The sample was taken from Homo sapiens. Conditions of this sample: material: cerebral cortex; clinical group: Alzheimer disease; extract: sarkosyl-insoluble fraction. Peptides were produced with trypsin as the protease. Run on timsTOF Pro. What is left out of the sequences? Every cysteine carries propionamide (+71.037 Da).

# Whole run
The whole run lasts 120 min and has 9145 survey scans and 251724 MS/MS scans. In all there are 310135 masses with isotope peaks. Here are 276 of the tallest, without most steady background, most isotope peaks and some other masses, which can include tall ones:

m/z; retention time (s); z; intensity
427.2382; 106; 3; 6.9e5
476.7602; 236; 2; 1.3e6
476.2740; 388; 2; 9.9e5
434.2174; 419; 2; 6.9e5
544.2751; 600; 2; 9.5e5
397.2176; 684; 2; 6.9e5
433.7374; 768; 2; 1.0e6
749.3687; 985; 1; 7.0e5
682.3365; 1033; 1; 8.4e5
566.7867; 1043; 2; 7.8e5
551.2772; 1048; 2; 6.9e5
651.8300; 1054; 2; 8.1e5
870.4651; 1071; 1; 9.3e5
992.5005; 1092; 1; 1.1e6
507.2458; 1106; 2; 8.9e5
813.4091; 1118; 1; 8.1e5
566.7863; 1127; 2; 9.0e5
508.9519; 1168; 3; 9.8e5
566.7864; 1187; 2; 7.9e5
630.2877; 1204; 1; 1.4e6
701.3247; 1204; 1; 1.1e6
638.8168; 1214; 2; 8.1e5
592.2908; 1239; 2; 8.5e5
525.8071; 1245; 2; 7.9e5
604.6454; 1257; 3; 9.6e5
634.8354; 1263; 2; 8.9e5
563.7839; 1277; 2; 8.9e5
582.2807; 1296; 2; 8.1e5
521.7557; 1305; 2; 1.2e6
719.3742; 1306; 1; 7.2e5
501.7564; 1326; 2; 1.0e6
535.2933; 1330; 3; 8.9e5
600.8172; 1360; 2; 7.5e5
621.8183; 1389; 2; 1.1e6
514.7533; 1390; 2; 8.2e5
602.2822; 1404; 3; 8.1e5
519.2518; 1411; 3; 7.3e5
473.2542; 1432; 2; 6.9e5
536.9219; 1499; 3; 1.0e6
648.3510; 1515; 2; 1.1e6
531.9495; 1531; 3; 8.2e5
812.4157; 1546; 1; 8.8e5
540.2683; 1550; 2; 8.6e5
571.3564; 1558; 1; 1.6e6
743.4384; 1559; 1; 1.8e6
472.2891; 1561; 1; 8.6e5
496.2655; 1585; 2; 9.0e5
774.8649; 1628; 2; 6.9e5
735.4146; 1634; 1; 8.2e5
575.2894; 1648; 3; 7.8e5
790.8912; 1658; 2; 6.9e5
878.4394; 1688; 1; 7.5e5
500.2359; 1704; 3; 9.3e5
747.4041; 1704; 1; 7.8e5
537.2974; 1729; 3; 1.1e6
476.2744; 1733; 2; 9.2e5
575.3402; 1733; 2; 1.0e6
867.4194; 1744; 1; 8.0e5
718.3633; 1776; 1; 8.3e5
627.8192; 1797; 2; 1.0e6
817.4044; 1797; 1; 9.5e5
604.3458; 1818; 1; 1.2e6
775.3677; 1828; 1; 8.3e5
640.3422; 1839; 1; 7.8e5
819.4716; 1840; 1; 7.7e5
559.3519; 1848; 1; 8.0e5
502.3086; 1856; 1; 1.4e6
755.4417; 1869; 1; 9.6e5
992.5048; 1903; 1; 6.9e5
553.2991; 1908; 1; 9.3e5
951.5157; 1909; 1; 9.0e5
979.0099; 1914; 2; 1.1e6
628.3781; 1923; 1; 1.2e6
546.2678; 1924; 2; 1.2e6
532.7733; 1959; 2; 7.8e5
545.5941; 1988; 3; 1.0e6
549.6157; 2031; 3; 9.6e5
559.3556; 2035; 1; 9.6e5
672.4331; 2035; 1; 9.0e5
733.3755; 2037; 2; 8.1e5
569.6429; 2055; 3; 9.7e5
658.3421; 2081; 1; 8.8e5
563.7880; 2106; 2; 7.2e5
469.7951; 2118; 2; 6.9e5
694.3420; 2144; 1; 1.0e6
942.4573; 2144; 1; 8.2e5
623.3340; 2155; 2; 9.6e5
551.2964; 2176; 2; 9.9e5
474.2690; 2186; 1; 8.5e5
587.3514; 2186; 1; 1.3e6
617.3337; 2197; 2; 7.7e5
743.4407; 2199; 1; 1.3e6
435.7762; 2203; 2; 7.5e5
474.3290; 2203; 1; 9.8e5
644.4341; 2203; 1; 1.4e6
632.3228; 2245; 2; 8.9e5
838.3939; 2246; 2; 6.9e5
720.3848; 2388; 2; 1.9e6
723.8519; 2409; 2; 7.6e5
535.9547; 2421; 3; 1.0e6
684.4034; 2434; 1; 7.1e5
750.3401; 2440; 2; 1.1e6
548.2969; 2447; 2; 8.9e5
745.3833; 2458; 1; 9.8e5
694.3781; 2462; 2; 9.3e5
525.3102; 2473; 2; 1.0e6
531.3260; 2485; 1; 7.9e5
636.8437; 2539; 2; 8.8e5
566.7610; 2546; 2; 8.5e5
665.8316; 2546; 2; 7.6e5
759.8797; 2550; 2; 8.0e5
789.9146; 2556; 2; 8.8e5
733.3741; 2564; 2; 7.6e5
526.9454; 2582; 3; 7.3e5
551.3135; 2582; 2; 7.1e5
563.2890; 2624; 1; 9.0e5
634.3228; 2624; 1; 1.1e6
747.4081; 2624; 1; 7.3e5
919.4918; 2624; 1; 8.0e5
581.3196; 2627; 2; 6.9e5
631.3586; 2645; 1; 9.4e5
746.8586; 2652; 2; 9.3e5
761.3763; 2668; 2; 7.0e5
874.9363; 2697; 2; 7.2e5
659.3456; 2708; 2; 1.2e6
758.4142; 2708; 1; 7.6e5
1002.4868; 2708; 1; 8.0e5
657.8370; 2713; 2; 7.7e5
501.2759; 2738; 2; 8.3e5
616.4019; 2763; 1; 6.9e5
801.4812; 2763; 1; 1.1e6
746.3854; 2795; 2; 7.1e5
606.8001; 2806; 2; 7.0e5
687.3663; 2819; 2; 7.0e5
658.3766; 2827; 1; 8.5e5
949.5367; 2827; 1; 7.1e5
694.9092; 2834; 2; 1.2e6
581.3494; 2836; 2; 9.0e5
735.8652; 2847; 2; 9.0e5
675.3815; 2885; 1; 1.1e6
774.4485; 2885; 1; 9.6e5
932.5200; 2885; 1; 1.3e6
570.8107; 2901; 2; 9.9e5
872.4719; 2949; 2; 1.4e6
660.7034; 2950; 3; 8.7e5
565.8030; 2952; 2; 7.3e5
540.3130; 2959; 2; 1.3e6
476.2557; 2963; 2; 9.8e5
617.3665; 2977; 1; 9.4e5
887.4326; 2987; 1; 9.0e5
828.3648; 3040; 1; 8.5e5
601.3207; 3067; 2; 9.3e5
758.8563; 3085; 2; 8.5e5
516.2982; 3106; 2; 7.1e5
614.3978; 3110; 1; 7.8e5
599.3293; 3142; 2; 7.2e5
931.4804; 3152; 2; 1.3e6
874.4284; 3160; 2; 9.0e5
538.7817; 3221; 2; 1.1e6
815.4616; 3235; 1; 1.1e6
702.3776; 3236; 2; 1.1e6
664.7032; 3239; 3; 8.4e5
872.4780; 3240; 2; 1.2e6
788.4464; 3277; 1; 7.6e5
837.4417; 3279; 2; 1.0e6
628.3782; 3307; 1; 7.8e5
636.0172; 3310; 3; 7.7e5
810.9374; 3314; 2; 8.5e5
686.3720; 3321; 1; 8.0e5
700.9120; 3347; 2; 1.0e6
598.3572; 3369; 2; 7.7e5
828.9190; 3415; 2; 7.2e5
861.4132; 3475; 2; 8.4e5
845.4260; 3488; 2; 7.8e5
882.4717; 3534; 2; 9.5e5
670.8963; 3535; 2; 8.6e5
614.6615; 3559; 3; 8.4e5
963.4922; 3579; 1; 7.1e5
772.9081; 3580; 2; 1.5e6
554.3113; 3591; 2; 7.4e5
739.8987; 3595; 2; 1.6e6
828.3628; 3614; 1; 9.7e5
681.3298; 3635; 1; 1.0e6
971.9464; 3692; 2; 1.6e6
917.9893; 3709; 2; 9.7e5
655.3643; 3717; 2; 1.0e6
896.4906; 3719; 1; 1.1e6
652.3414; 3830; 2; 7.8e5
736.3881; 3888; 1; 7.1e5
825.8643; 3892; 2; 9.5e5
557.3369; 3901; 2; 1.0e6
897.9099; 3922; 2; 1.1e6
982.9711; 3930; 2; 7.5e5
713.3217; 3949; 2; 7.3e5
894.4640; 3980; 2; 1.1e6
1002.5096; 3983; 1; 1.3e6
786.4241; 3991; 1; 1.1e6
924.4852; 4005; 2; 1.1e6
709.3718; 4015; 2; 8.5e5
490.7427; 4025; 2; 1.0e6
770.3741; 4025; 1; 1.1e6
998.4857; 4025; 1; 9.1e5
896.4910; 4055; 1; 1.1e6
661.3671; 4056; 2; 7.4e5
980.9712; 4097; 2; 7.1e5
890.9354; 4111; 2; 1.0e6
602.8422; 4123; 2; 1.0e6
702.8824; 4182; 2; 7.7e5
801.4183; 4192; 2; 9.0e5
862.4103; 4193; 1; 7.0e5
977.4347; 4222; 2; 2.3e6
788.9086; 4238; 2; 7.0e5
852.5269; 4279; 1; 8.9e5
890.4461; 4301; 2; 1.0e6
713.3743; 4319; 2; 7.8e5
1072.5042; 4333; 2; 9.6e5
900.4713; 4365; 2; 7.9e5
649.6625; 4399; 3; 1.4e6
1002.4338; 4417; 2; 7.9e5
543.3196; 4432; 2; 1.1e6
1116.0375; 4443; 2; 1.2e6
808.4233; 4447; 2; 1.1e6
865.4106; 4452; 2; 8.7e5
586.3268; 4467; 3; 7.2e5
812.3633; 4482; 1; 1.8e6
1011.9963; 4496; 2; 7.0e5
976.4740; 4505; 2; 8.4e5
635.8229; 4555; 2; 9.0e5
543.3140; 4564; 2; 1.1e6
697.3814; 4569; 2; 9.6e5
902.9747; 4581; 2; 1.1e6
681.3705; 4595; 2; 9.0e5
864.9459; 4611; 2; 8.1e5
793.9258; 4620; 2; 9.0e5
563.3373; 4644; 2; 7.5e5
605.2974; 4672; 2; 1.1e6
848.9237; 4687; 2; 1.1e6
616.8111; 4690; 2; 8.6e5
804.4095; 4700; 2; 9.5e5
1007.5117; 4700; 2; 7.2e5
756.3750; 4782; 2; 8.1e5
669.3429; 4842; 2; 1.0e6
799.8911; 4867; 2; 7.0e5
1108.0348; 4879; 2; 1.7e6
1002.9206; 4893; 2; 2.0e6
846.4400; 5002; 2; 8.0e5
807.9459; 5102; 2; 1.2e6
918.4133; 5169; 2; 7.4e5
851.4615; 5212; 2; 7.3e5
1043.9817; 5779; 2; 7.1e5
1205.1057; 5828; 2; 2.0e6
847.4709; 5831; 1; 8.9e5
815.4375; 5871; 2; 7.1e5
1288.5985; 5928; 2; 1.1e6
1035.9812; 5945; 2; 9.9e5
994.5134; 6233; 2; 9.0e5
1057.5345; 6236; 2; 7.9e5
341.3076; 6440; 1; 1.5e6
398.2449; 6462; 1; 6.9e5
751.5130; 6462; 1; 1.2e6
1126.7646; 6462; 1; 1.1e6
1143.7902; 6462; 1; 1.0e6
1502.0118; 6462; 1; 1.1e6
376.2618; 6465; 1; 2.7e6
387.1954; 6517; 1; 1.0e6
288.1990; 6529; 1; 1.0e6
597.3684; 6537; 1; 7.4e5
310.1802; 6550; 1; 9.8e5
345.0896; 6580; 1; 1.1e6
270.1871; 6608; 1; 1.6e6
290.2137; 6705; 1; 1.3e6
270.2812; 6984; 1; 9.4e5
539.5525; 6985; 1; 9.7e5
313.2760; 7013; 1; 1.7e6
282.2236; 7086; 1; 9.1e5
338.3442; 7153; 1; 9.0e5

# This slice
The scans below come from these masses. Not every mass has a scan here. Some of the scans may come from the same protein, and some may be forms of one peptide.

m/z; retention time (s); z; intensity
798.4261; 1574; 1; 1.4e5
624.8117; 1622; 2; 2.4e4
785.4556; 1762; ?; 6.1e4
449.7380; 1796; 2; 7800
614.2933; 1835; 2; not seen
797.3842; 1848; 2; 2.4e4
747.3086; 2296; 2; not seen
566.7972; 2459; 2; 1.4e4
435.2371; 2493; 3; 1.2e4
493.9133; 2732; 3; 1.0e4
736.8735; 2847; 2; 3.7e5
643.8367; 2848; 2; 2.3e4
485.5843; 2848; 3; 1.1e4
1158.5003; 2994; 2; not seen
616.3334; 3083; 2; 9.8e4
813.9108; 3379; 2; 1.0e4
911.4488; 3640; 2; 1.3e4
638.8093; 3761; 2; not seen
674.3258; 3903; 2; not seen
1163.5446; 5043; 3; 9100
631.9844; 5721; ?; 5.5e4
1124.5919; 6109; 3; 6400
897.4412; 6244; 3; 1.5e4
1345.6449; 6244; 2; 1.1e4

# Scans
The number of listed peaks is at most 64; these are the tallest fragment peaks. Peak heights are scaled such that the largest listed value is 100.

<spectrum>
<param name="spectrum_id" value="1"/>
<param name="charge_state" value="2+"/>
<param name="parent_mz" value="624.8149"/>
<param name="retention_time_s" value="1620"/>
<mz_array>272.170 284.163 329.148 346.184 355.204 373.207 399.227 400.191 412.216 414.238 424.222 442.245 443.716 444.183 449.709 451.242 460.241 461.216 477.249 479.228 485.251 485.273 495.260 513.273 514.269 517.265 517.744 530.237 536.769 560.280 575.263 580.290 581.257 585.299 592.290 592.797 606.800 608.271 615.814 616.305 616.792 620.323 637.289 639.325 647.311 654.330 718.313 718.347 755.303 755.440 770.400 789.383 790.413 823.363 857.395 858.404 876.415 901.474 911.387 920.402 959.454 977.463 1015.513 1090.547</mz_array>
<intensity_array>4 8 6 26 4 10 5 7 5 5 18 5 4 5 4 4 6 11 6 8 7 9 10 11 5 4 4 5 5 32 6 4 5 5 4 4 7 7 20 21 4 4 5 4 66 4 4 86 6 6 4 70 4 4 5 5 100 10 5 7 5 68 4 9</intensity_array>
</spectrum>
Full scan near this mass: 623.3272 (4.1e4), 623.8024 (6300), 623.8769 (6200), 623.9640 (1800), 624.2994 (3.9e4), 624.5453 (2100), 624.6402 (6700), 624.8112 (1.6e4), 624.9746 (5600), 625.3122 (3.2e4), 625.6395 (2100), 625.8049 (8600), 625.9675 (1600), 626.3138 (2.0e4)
Sequence: ASLTSAASVDGNR - very strong, 99%
From: Protein NDRG2 (NDRG2, Q9UN36)
Annotated peaks:
y3 346.184
b4 373.207
y4-NH3 444.183
b5 460.241
b6-H2O 513.273
y11-H2O 2+ 536.769
y5 560.280
y12-H2O 2+ 580.290
parent-H2O 2+ 615.814
parent-NH3 2+ 616.305
y6 647.311
y7 718.347
b9-H2O 770.400
y8 789.383
y9-H2O 858.404
y9 876.415
y10-H2O 959.454
y10 977.463
y11 1090.547

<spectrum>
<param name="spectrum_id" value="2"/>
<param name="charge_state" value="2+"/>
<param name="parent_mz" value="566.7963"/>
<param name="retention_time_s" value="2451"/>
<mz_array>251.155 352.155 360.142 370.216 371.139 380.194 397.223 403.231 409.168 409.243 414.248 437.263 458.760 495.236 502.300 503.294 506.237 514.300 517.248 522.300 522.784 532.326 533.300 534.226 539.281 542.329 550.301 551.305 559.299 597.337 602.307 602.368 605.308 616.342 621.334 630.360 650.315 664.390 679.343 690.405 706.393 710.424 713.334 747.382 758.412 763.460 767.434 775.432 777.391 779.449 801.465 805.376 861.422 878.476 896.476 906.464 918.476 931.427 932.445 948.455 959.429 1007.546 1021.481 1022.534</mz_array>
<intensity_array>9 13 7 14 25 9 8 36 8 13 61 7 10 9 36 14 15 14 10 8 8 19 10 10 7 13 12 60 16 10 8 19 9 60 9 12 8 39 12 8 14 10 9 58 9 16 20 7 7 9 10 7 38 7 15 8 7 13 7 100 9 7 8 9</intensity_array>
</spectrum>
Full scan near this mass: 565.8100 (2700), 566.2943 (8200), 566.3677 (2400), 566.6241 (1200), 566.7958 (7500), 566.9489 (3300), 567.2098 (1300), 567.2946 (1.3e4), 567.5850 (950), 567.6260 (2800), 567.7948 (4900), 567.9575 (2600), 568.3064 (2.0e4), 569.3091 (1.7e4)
Sequence: ALSNMNVIDR - very strong, 99%
From: Puromycin-sensitive aminopeptidase (NPEPPS, P55786) (or a close relative)
Annotated peaks:
y3 403.231
y4 502.300
b5 517.248
y5 616.342
b7-NH3 713.334
y6 747.382
y7 861.422
y8-NH3 931.427
y8 948.455

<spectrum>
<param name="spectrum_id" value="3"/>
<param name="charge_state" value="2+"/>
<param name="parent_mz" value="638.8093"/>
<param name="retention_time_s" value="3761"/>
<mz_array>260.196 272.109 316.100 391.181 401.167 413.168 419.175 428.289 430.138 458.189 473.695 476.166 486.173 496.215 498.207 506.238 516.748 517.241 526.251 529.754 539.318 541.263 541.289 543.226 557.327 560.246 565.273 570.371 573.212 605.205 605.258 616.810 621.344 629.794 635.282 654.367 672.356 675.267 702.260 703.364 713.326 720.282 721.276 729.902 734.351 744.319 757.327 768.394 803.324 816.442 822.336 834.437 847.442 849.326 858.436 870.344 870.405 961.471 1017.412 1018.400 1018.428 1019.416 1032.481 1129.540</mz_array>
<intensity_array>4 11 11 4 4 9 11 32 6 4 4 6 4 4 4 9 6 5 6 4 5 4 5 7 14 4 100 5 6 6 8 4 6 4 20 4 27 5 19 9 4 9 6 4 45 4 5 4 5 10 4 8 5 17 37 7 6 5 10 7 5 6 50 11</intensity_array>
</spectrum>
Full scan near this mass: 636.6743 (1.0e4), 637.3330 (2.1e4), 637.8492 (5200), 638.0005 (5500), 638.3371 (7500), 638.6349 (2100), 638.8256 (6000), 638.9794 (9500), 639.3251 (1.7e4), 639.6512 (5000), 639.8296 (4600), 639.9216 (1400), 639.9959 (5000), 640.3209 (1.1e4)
Sequence: FPCWDEPAIK - very strong, 99%
From: Puromycin-sensitive aminopeptidase (NPEPPS, P55786)
Annotated peaks:
y2 260.196
a3 391.181
b3-H2O 401.167
int DEPA 413.168
b3 419.175
y4 428.289
int PCW 458.189
y8 2+ 516.748
y5-H2O 539.318
y5 557.327
y9 2+ 565.273
int PCWD 573.212
int CWDE 605.205
b4 605.258
parent-H2O 2+ 629.794
y6 672.356
b5-H2O 702.260
b5 720.282
b6 849.326
y7 858.436
b8 1017.412
y8 1032.481
y9 1129.540

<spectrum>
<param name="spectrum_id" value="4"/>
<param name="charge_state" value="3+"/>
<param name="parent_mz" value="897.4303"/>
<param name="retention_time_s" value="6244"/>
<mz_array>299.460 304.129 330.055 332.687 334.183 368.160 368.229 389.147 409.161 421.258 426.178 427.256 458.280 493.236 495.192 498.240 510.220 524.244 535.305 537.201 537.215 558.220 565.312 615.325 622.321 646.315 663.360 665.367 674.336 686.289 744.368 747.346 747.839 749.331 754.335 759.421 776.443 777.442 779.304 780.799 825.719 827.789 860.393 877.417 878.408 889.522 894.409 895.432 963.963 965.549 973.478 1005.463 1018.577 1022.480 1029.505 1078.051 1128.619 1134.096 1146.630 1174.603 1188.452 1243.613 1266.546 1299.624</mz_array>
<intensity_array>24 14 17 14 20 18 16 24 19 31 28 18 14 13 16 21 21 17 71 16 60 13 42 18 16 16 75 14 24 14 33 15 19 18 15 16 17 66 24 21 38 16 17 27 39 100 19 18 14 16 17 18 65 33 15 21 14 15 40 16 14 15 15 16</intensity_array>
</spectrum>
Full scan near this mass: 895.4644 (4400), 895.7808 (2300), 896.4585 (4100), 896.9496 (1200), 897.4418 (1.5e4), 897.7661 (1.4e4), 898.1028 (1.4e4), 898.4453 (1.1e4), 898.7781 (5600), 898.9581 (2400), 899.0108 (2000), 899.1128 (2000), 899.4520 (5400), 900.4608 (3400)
Sequence: SCFQPLFQFEDMQEIIQNFVR - very strong, 99%
From: Protein NDRG2 (NDRG2, Q9UN36)
Annotated peaks:
b3 409.161
y3 421.258
y4 535.305
b4 537.215
y9-NH3 2+ 565.312
y5 663.360
b6 747.346
y6-NH3 759.421
y6 776.443
y7 889.522
b7 894.409
y15-NH3 2+ 963.963
b8-NH3 1005.463
y8 1018.577
b8 1022.480
y9-H2O 1128.619
y9 1146.630

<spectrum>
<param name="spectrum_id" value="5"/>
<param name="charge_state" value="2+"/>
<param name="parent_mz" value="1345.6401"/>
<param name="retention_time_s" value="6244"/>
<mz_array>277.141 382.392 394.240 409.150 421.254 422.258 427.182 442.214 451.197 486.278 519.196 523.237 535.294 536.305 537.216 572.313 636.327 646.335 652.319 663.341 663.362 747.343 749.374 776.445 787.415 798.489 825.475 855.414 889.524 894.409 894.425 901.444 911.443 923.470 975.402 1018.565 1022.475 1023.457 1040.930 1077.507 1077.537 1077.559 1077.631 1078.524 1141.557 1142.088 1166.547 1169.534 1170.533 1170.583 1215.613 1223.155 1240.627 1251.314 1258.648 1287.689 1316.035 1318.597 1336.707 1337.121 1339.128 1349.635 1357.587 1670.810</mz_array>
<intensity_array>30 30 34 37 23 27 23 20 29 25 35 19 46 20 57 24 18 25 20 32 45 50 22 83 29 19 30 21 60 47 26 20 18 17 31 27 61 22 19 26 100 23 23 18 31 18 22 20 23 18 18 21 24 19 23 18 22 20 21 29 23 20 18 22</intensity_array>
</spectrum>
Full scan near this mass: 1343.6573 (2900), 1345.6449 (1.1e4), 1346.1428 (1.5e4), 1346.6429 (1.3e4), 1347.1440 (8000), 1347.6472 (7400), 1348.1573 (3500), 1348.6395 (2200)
The same neutral mass as scan 4, in a different charge state and at about the same time. The peaks in common include that scan's b7, b8, y3, y4, y5, y6, y7 and y8.
Sequence: SCFQPLFQFEDMQEIIQNFVR - very strong, 99%
From: Protein NDRG2 (NDRG2, Q9UN36)
Annotated peaks:
b3 409.150
y3 421.254
b4-H2O 519.196
y4 535.294
b4 537.216
y5-NH3 646.335
y5 663.362
b6 747.343
y6 776.445
y7 889.524
b7 894.425
y8 1018.565
b8 1022.475
y17 2+ 1077.537
y18 2+ 1141.557
b9 1169.534
b9 isotope 1170.533
parent-NH3 2+ 1337.121

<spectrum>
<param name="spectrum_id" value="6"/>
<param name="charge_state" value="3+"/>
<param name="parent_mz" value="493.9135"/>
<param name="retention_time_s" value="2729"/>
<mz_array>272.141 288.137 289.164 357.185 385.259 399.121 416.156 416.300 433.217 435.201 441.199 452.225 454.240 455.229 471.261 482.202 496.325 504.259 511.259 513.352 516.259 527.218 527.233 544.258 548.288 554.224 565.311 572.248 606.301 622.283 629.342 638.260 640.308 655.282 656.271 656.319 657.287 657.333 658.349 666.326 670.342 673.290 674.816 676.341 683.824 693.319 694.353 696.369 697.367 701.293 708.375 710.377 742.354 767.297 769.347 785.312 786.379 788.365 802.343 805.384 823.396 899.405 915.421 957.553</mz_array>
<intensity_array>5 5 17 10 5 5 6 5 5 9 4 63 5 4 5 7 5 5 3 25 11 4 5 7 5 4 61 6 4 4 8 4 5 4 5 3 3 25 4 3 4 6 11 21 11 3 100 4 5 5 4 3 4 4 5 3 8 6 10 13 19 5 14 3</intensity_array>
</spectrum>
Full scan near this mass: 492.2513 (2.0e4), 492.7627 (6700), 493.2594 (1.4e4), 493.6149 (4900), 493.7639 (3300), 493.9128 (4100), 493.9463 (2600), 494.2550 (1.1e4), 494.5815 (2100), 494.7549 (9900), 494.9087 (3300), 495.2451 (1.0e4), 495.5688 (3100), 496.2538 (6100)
Sequence: IKDNWEELYNR - very strong, 99%
From: Puromycin-sensitive aminopeptidase (NPEPPS, P55786)
Annotated peaks:
y2 289.164
int DNW 416.156
y3-NH3 435.201
y3 452.225
b4 471.261
y4-NH3 548.288
y4 565.311
a5 629.342
b5-NH3 640.308
b5 657.333
y10-H2O 2+ 674.816
y5-H2O 676.341
y10 2+ 683.824
y5 694.353
b6-NH3 769.347
b6 786.379
y6-H2O 805.384
y6 823.396
b7 915.421

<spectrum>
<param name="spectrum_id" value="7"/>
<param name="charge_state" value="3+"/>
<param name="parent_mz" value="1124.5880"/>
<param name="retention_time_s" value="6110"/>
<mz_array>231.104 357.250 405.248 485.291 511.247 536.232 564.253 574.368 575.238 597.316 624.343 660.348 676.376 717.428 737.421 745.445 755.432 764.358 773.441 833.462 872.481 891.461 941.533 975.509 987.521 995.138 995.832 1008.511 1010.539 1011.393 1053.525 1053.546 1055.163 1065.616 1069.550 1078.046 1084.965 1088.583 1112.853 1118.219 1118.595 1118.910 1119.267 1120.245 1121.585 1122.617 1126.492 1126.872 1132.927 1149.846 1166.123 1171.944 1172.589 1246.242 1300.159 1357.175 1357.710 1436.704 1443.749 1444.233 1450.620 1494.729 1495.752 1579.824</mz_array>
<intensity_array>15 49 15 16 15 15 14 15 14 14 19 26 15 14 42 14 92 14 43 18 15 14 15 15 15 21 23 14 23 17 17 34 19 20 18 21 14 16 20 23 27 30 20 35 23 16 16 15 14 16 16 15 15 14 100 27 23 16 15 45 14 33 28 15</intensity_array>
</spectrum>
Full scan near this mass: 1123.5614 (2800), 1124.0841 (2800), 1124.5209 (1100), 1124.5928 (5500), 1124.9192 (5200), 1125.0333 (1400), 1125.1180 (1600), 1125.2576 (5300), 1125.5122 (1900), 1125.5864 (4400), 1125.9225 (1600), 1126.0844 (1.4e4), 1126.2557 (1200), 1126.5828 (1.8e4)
Sequence: LTGLTSSIPEMILGHLFSQEELSGNSELIQK - strong, 90%
From: Protein NDRG2 (NDRG2, Q9UN36)
Annotated peaks:
b7 660.348
y6 717.428
a8 745.445
b8-H2O 755.432
b8 773.441
y9 975.509
y18 2+ 1008.511
b20-NH3 2+ 1069.550
b20 2+ 1078.046
y10 1088.583
parent-H2O 3+ 1118.595
parent-NH3 3+ 1118.910
y20 2+ 1121.585
y23 2+ 1300.159
y26 2+ 1443.749

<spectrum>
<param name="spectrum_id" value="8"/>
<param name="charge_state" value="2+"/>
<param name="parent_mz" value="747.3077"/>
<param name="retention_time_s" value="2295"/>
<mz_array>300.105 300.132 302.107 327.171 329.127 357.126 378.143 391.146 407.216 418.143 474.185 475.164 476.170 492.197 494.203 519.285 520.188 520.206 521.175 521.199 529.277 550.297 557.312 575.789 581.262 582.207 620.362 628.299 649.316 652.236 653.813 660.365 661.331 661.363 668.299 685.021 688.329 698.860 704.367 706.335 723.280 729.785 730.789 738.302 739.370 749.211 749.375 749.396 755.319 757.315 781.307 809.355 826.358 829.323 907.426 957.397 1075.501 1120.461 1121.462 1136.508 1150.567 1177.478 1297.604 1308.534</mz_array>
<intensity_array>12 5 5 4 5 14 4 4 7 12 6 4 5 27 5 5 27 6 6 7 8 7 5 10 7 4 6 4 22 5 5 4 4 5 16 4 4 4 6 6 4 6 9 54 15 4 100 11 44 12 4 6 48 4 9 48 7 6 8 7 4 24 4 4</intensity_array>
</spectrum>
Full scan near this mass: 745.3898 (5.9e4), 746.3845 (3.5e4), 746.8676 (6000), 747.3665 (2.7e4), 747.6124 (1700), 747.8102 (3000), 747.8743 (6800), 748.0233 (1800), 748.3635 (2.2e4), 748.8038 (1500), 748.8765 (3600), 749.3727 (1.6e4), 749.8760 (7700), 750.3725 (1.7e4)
Sequence: QGMGYMASSCMTR - very strong, 99%
From: Protein NDRG2 (NDRG2, Q9UN36)
Annotated peaks:
b3-NH3 300.105
b4-NH3 357.126
b5-NH3 520.188
y4 581.262
y5 668.299
parent-H2O 2+ 738.302
y6 755.319
y7 826.358
y8 957.397
y9 1120.461
y9 isotope 1121.462
y10 1177.478
y11 1308.534

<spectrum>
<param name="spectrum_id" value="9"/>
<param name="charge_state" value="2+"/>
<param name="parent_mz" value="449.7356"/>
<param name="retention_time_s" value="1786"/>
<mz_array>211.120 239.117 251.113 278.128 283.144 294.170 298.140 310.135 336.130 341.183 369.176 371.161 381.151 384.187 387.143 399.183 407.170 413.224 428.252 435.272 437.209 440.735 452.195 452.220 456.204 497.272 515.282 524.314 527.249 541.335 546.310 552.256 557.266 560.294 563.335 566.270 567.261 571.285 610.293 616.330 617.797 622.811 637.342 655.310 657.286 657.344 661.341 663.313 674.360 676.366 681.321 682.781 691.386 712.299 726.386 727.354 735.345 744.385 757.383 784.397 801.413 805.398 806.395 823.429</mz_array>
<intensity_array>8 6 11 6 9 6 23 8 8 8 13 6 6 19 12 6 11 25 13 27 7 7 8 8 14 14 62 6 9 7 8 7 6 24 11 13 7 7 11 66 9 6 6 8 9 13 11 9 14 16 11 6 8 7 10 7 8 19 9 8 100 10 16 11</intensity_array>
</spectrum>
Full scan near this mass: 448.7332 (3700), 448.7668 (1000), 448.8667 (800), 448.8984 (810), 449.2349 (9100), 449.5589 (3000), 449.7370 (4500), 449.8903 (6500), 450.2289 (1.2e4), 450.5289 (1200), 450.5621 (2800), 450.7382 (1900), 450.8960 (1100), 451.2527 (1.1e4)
Sequence: PGQTPEAAK - very strong, 99%
From: Protein NDRG2 (NDRG2, Q9UN36)
Annotated peaks:
b3 283.144
int PEA 298.140
int PEAA 369.176
b4 384.187
parent-H2O 2+ 440.735
y5-H2O 497.272
y5 515.282
b6 610.293
y6 616.330
b7-H2O 663.313
b7 681.321
y7-H2O 726.386
y7-NH3 727.354
b8-NH3 735.345
y7 744.385
y8-NH3 784.397
y8 801.413

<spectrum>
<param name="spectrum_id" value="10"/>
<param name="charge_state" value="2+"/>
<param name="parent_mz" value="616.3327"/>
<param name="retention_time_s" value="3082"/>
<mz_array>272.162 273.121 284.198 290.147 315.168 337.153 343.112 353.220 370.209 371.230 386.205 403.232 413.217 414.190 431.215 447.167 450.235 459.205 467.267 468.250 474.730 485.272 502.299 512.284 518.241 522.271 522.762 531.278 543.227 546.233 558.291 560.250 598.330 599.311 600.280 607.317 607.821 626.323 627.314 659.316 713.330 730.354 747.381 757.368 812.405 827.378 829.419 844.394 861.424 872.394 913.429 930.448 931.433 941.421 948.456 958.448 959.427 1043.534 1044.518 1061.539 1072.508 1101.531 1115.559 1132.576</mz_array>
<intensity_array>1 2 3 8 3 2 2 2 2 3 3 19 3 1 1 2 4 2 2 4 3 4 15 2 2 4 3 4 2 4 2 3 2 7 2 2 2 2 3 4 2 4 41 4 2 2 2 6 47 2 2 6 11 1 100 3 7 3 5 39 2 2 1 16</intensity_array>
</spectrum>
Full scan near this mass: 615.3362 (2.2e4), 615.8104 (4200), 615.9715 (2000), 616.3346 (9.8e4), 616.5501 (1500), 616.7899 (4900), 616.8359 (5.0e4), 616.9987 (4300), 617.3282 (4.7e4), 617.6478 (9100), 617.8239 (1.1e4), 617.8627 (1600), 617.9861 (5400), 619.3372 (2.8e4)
Compared with scan 2, this peptide measures about 99.07 Da heavier. Shared peaks include that scan's y3, y4, y6, y7 and y8.
Sequence: VALSNMNVIDR - very strong, 99%
From: Puromycin-sensitive aminopeptidase (NPEPPS, P55786) (or a close relative)
Annotated peaks:
int ALS 272.162
y2-NH3 273.121
b3 284.198
y2 290.147
int LSN 315.168
b4-H2O 353.220
b4 371.230
y3-NH3 386.205
y3 403.232
y7 2+ 431.215
int SNMN 447.167
int NMNV 459.205
b5-NH3 468.250
y8 2+ 474.730
b5 485.272
y4 502.299
y9-H2O 2+ 522.271
y9-NH3 2+ 522.762
y9 2+ 531.278
y5-H2O 598.330
y5-NH3 599.311
parent-H2O 2+ 607.317
parent-H2O 2+ isotope 607.821
b7-NH3 713.330
b7 730.354
y6 747.381
b8 829.419
y7-NH3 844.394
y7 861.424
y8-H2O 930.448
y8-NH3 931.433
y8 948.456
y9-H2O 1043.534
y9-NH3 1044.518
y9 1061.539
y10-NH3 1115.559
y10 1132.576

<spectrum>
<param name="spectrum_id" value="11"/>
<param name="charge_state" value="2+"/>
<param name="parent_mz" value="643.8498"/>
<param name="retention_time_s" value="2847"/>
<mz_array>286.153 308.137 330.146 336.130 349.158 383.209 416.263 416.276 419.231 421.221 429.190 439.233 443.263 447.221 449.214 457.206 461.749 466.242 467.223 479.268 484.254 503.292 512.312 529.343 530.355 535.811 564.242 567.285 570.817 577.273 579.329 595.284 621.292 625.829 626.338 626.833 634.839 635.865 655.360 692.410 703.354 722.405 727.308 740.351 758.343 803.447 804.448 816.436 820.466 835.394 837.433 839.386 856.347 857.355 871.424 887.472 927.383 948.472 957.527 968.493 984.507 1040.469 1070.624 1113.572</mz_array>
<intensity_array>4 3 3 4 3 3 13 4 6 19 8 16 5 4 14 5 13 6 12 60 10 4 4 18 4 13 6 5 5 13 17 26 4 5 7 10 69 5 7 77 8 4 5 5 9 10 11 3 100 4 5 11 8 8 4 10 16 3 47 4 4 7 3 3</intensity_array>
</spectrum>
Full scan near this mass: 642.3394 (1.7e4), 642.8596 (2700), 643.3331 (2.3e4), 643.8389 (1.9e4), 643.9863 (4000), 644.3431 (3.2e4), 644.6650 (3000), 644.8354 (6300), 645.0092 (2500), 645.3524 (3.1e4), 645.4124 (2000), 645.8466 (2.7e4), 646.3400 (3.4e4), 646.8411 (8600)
Sequence: ESIHQYLLQR - very strong, 99%
From: Puromycin-sensitive aminopeptidase (NPEPPS, P55786)
Annotated peaks:
y2-NH3 286.153
y3 416.263
int HQY 429.190
a4 439.233
b4-H2O 449.214
int SIHQ 466.242
b4 467.223
y7 2+ 479.268
b8-NH3 2+ 484.254
y4-NH3 512.312
y4 529.343
y8 2+ 535.811
a5 567.285
y9-NH3 2+ 570.817
b5-H2O 577.273
y9 2+ 579.329
b5 595.284
parent-H2O 2+ 634.839
y5 692.410
b6-H2O 740.351
b6 758.343
y6-NH3 803.447
y6-NH3 isotope 804.448
y6 820.466
b7 871.424
y7 957.527
b8 984.507
y8 1070.624

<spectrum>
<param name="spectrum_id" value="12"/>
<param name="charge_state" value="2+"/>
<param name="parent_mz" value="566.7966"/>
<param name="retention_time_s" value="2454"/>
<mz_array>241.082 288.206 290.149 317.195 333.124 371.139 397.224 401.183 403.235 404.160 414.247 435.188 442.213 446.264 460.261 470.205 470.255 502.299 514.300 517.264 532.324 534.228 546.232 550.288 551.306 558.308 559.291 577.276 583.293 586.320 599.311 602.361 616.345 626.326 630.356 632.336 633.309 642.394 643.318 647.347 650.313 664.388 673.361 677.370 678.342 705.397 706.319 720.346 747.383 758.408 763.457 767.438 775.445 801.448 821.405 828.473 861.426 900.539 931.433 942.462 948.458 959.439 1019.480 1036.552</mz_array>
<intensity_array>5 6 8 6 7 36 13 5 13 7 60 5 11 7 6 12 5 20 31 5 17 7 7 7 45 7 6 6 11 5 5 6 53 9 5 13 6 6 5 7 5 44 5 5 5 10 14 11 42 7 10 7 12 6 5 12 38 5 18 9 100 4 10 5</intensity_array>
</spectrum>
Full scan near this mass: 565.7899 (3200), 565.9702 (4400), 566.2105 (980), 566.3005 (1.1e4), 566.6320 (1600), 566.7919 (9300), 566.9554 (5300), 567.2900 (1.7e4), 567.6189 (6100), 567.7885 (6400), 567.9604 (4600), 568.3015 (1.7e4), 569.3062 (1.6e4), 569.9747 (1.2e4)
Same precursor as scan 2 and at about the same time. Recurring here: scan 2's y3, y4, y5, y6, y7 and y8.
Sequence: ALSNMNVIDR - very strong, 99%
From: Puromycin-sensitive aminopeptidase (NPEPPS, P55786) (or a close relative)
Annotated peaks:
y2 290.149
int SNM 333.124
y3 403.235
y4 502.299
y5-NH3 599.311
y5 616.345
y6 747.383
y7 861.426
y8-NH3 931.433
y8 948.458

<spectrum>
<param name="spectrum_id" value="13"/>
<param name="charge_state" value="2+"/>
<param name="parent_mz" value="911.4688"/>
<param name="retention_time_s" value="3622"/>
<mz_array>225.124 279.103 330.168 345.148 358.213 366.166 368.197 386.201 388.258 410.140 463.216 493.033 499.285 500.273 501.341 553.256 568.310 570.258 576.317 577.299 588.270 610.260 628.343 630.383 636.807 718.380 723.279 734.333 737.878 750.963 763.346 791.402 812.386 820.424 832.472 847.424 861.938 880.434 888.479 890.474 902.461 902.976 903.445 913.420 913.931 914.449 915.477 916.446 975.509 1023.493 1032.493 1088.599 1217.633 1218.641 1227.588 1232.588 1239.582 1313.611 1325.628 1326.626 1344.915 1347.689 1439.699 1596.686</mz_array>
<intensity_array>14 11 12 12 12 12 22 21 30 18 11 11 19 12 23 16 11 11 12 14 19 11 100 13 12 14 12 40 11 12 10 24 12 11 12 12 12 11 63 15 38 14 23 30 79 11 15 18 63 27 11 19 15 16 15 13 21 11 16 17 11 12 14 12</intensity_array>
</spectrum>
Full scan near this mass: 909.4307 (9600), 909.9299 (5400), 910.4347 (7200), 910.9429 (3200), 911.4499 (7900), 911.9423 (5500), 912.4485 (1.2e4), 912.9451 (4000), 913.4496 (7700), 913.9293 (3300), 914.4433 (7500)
Sequence: LFSQEELSGNSELIQK - very strong, 99%
From: Protein NDRG2 (NDRG2, Q9UN36)
Annotated peaks:
int ELS 330.168
y3 388.258
y4 501.341
b5-NH3 588.270
y5 630.383
b6 734.333
y13 2+ 737.878
b7 847.424
y8 888.479
parent-H2O 2+ 902.461
b8-H2O 916.446
y9 975.509
y10 1088.599
y11 1217.633
y11 isotope 1218.641

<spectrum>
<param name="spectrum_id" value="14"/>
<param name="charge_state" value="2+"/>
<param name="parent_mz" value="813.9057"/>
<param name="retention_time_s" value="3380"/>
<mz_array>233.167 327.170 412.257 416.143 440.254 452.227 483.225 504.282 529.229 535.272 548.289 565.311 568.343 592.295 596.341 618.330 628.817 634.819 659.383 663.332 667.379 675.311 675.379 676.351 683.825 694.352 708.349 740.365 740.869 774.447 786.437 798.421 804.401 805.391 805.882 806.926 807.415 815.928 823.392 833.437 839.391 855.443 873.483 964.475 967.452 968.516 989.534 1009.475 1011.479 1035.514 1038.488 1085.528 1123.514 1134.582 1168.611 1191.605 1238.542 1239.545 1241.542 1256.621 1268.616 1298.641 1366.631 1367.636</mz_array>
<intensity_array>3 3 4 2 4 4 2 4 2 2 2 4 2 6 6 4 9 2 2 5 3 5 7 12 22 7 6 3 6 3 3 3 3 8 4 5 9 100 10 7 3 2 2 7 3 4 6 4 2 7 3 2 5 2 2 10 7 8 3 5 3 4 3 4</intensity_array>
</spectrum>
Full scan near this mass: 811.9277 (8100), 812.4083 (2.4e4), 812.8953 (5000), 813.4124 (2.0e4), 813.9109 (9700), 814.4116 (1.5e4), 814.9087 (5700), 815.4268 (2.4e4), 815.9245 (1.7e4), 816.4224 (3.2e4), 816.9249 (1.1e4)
Relative to scan 6, this peptide measures about 147.08 Da heavier. Recurring here: that scan's y3, y4, y5, y6 and y10 2+. Shifted by that mass: that scan's b4 to 618.330 (b5 here), b5 to 804.401 (b6 here).
Sequence: FIKDNWEELYNR - very strong, 99%
From: Puromycin-sensitive aminopeptidase (NPEPPS, P55786)
Annotated peaks:
a2 233.167
y3 452.227
b4 504.282
y4-NH3 548.289
y4 565.311
b5 618.330
y10-NH3 2+ 675.311
y5-H2O 676.351
y10 2+ 683.825
y5 694.352
y11 2+ 740.365
b6 804.401
parent-NH3 2+ 805.391
y6 823.392
y7 1009.475
y8 1123.514
y9 1238.542
y9 isotope 1239.545
y10 1366.631
y10 isotope 1367.636

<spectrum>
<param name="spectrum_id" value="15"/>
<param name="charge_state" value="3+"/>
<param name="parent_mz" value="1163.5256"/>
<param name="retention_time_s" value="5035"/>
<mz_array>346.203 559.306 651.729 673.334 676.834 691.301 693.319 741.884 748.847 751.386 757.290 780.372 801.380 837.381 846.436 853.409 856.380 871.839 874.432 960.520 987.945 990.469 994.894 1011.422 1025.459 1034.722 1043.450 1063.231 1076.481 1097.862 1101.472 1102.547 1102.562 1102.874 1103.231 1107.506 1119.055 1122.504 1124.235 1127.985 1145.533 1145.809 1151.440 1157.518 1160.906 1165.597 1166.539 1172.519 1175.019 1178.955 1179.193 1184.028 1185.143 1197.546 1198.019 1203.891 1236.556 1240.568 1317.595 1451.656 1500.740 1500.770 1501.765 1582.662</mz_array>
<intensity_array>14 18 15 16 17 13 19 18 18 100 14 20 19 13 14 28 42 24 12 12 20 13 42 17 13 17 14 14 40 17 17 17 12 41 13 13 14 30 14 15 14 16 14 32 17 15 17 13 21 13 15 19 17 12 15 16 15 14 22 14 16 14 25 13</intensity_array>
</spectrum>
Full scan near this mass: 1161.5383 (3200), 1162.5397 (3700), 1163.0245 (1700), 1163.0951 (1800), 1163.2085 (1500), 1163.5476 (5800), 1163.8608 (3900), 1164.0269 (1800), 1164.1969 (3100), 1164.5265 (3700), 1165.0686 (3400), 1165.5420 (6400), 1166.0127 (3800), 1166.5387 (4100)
Sequence: FCAGGSYVGEDCPQWM(ox)VPITISTSEDPNQAK - weak, 60%
From: Puromycin-sensitive aminopeptidase (NPEPPS, P55786), if the peptide is right
Annotated peaks:
y3 346.203
y14-H2O 2+ 741.884
b7 757.290
y7 801.380
b8 856.380
y10 1076.481
parent-H2O 3+ 1157.518
y20 2+ 1166.539
y11-NH3 1172.519
y14 1500.740

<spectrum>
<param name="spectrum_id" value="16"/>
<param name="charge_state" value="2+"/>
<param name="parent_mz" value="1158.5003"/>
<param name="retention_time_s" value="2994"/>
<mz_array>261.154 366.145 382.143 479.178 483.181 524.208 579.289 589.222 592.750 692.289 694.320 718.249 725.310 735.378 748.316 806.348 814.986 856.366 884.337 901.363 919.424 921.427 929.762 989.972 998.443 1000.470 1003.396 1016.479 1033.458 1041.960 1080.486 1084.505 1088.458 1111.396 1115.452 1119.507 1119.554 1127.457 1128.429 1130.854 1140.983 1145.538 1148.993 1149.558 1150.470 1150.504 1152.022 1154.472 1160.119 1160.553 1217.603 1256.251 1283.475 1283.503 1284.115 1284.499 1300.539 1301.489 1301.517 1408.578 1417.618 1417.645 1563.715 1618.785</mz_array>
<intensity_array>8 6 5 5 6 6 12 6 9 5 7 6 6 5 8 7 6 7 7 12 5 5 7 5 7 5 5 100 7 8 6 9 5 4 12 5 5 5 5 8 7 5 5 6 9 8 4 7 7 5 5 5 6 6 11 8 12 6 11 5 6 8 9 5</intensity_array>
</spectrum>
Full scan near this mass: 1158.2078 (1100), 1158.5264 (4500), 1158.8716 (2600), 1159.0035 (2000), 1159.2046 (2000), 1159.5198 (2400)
Sequence: unidentified

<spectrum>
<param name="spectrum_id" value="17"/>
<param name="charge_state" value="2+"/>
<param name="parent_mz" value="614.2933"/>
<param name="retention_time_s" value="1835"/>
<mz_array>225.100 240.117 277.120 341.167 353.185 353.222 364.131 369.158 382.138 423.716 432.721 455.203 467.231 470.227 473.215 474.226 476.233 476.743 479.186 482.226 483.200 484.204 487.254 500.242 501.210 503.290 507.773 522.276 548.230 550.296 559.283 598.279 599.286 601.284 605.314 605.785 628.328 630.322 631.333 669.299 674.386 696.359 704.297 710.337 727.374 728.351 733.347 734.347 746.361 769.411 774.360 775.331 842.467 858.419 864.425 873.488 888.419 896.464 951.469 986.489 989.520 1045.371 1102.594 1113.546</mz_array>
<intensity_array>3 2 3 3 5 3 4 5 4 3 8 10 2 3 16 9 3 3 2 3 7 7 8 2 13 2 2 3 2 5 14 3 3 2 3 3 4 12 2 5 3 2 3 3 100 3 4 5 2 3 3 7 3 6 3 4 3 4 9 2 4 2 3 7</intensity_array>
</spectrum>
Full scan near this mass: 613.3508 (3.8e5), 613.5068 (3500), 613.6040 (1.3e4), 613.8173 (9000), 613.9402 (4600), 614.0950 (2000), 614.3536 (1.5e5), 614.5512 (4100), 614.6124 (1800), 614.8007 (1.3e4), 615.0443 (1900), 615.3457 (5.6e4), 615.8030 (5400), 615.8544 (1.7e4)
Sequence: FESHPAPSAER - very strong, 99%
From: Puromycin-sensitive aminopeptidase (NPEPPS, P55786)
Annotated peaks:
int SH 225.100
b2 277.120
int PAPS 353.185
y8-H2O 2+ 423.716
y8 2+ 432.721
y9-H2O 2+ 467.231
a4 473.215
y9 2+ 476.233
b4-H2O 483.200
b4 501.210
y5 559.283
parent-NH3 2+ 605.785
y6 630.322
b6 669.299
y7 727.374
y8 864.425
y9 951.469

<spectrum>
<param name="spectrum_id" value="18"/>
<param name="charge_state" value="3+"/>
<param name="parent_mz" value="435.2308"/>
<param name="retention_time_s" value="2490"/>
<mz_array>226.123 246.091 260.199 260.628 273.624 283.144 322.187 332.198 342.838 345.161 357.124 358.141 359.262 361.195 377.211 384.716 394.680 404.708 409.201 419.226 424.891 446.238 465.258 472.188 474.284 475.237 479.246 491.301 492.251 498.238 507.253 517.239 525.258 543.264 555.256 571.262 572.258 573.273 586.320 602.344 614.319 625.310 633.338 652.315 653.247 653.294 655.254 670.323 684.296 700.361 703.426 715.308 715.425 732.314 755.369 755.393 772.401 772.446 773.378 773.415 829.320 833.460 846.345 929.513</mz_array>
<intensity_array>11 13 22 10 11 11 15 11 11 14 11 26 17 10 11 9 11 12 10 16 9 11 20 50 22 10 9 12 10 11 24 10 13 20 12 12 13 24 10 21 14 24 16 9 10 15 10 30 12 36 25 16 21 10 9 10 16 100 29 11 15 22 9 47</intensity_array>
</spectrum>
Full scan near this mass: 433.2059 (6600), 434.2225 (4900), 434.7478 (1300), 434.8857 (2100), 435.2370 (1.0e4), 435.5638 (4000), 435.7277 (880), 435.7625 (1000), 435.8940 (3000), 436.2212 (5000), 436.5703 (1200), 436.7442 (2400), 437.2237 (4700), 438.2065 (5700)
Sequence: MDKPEMNVVLK - very strong, 99%
From: Puromycin-sensitive aminopeptidase (NPEPPS, P55786)
Annotated peaks:
y2 260.199
b3-NH3 358.141
y3 359.262
y8 2+ 465.258
y6 703.426
b6 732.314
b7-NH3 829.320
b7 846.345
y8 929.513

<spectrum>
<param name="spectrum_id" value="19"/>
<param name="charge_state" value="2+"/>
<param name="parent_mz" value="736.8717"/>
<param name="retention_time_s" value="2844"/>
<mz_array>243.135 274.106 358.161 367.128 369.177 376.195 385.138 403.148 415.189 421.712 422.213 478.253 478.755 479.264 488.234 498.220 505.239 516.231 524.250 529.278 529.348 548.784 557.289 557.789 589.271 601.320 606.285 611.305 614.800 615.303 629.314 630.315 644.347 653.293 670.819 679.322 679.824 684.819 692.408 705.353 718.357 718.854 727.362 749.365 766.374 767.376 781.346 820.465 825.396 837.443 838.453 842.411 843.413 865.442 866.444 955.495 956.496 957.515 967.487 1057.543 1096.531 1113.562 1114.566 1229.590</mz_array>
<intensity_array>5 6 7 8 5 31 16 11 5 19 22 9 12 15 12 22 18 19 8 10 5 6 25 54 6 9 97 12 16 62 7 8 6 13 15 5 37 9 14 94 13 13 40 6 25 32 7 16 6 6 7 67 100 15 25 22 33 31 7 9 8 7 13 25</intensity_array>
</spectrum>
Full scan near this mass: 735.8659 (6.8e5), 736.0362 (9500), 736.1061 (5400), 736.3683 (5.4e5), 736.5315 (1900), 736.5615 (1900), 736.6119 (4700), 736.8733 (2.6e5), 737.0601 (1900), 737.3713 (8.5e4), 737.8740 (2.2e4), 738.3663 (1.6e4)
Against scan 11, this peptide measures about 186.04 Da heavier. Shared peaks include that scan's y4, y5, y6, y7 and y7 2+. Moved by the same mass: scan 11's b5 to 781.346 (b7 here).
Sequence: DAESIHQYLLQR - strong, 90%
From: Puromycin-sensitive aminopeptidase (NPEPPS, P55786)
Annotated peaks:
b4-H2O 385.138
b4 403.148
y7 2+ 479.264
a5 488.234
b5-H2O 498.220
b5 516.231
y4 529.348
b6 653.293
y5 692.408
b7 781.346
y6 820.465
y7 957.515

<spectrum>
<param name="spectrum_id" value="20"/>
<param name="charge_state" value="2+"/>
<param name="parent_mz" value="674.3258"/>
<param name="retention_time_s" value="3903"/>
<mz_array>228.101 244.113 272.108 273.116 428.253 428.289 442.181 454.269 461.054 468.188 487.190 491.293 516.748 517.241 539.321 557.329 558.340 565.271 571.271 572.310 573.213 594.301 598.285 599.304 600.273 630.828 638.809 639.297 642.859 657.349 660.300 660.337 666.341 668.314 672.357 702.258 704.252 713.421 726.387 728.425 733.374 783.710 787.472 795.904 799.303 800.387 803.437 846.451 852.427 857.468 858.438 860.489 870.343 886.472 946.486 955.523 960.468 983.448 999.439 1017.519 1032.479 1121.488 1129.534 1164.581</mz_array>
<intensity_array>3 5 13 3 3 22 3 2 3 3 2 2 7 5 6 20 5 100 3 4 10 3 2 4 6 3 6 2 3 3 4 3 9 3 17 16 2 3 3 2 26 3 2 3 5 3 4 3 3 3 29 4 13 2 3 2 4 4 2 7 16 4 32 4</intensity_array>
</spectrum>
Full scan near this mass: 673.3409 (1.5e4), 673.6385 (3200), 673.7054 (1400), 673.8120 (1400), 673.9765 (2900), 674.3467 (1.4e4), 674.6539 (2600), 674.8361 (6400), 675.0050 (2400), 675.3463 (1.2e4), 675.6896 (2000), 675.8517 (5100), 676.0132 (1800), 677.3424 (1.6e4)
Compared with scan 3, the neutral mass is about 71.03 Da heavier. The peaks in common include that scan's y4, y5, y6, y7, y8, y8 2+, y9 and y9 2+.
Sequence: AFPCWDEPAIK - very strong, 99%
From: Puromycin-sensitive aminopeptidase (NPEPPS, P55786)
Annotated peaks:
int PC-CO 244.113
int PC 272.108
y4 428.289
y8 2+ 516.748
y5-H2O 539.321
y5 557.329
y9 2+ 565.271
int PCWD 573.213
y10 2+ 638.809
y6 672.357
int PCWDE 702.258
int PCWDEP 799.303
y7 858.438
y8 1032.479
y9 1129.534

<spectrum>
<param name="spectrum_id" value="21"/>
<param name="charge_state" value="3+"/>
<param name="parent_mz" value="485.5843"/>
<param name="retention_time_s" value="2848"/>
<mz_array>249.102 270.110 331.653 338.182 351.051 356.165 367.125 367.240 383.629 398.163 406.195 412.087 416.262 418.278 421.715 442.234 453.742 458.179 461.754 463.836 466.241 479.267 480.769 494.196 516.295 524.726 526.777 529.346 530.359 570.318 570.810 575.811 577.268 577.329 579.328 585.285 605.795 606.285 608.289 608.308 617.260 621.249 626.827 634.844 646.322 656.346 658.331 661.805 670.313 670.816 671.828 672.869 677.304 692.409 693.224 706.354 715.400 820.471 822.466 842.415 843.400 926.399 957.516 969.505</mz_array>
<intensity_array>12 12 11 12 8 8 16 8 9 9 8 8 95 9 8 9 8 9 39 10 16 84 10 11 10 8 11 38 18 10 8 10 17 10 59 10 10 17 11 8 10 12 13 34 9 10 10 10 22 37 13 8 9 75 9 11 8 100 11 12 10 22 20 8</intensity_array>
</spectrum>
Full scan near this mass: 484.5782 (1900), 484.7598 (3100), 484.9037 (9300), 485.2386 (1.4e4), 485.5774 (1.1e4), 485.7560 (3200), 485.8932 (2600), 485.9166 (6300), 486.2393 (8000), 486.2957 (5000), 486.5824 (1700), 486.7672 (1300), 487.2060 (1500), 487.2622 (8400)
Against scan 19, the neutral mass is about 18.00 Da lighter. Shared peaks include that scan's y4, y5, y6, y7 and y7 2+.
Sequence: DAE(-h2o)SIHQYLLQR - moderate, 65%; DAES(-h2o)IHQYLLQR - very weak, 20%; D(-h2o)AESIHQYLLQR - very weak, 5%
Localization is not certain.
From: Puromycin-sensitive aminopeptidase (NPEPPS, P55786)
Annotated peaks (best match):
a3 270.110
int SIH 338.182
b4-H2O 367.125
y3 416.262
int SIHQ 466.241
y7 2+ 479.267
y4 529.346
y9-H2O 2+ 570.318
y9-NH3 2+ 570.810
y9 2+ 579.328
b6-H2O 617.260
y10 2+ 634.844
y5 692.409
y6 820.471
b8 926.399
y7 957.516

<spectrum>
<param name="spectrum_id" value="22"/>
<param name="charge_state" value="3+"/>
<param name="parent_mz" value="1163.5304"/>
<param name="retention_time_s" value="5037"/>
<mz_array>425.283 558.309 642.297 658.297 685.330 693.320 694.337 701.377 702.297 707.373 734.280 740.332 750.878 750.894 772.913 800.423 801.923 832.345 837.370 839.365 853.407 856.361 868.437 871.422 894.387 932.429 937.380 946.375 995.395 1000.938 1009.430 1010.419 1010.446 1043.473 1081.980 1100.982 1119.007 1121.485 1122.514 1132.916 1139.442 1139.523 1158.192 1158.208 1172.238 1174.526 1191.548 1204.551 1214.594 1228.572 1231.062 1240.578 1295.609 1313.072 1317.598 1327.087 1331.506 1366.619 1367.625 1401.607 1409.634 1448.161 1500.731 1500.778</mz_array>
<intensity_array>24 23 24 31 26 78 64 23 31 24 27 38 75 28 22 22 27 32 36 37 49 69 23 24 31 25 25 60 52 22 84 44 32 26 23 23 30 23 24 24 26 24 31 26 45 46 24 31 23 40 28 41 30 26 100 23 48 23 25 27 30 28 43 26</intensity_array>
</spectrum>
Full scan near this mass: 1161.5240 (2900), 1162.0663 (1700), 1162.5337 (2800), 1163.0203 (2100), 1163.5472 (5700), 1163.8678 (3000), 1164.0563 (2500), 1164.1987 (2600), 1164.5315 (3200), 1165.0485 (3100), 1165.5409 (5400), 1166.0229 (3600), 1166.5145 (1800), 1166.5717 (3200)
Sequence: FCAGGSYVGEDCPQWM(ox)VPITISTSEDPNQAK - weak, 60%
From: Puromycin-sensitive aminopeptidase (NPEPPS, P55786), if the peptide is right
Annotated peaks:
y14 2+ 750.878
y15 2+ 800.423
b8 856.361
b11-H2O 1139.442
b12 1331.506
y24 2+ 1366.619
y25 2+ 1448.161
y14 1500.731

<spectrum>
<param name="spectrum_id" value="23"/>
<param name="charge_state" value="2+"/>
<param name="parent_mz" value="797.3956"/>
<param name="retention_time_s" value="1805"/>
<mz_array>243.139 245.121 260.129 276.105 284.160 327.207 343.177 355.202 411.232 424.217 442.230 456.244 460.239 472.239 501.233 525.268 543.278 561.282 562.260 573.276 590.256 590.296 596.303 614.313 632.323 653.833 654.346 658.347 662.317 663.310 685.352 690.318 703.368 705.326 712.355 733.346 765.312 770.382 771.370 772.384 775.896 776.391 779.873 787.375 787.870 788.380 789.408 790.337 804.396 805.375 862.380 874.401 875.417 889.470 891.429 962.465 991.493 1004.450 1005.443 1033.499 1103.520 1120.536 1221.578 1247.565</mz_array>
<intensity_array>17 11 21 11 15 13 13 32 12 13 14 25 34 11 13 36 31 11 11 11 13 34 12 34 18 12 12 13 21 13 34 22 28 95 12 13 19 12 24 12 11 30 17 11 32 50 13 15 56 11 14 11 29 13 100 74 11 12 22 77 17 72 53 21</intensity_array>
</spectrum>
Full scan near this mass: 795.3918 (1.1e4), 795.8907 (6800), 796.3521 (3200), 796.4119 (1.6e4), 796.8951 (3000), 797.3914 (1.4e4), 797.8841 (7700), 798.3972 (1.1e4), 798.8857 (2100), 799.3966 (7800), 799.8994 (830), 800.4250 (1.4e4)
Sequence: TASLTSAASVDGNR(cit)SR - moderate, 80%; TASLTSAASVDGNRSR(cit) - very weak, 20%
Localization is not certain.
From: Protein NDRG2 (NDRG2, Q9UN36)
Annotated peaks (best match):
y2-NH3 245.121
b3 260.129
b4-H2O 355.202
b5-H2O 456.244
b6-H2O 543.278
b6 561.282
y5-NH3 573.276
y5 590.296
b7-H2O 614.313
b7 632.323
b8-H2O 685.352
b8 703.368
y6 705.326
b9-H2O 772.384
y7-NH3 787.375
parent-H2O 2+ 788.380
y7 804.396
y8-NH3 874.401
b10 889.470
y8 891.429
y9 962.465
y10 1033.499
y11-NH3 1103.520
y11 1120.536
y12 1221.578

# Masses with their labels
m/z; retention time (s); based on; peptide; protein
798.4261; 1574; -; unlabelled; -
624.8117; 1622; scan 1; ASLTSAASVDGNR; NDRG2
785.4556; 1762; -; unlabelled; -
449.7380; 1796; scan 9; PGQTPEAAK; NDRG2
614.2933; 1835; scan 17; FESHPAPSAER; NPEPPS
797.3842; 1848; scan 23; TASLTSAASVDGNR(cit)SR (site uncertain); NDRG2
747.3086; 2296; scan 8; QGMGYMASSCMTR; NDRG2
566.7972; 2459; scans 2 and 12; ALSNMNVIDR; NPEPPS (or a close relative)
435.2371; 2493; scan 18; MDKPEMNVVLK; NPEPPS
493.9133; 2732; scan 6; IKDNWEELYNR; NPEPPS
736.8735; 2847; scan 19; DAESIHQYLLQR; NPEPPS
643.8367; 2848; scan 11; ESIHQYLLQR; NPEPPS
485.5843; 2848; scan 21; DAE(-h2o)SIHQYLLQR (site uncertain); NPEPPS
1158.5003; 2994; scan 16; unlabelled; -
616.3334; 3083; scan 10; VALSNMNVIDR; NPEPPS (or a close relative)
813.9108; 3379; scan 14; FIKDNWEELYNR; NPEPPS
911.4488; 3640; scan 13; LFSQEELSGNSELIQK; NDRG2
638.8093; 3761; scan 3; FPCWDEPAIK; NPEPPS
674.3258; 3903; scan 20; AFPCWDEPAIK; NPEPPS
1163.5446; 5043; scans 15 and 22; FCAGGSYVGEDCPQWM(ox)VPITISTSEDPNQAK (uncertain); NPEPPS, if the peptide is right
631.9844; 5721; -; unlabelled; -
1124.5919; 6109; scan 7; LTGLTSSIPEMILGHLFSQEELSGNSELIQK; NDRG2
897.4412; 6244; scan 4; SCFQPLFQFEDMQEIIQNFVR; NDRG2
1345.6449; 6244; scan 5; SCFQPLFQFEDMQEIIQNFVR; NDRG2

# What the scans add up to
- Scans 1, 4, 5, 7, 8, 9, 13 and 23: 7 peptides of Protein NDRG2 (NDRG2, Q9UN36). These scans cover residues 17-25, 77-97, 186-216, 312-324 and 330-345 of its 371 residues.
- Scans 2, 3, 6, 10, 11, 12, 14, 17, 18, 19, 20 and 21: 10 peptides of Puromycin-sensitive aminopeptidase (NPEPPS, P55786). These scans cover residues 187-197, 211-221, 561-571, 830-841, 872-882 and 901-912 of its 919 residues. 2 of the peptides could also come from a close relative. Scans 15 and 22 may belong here too.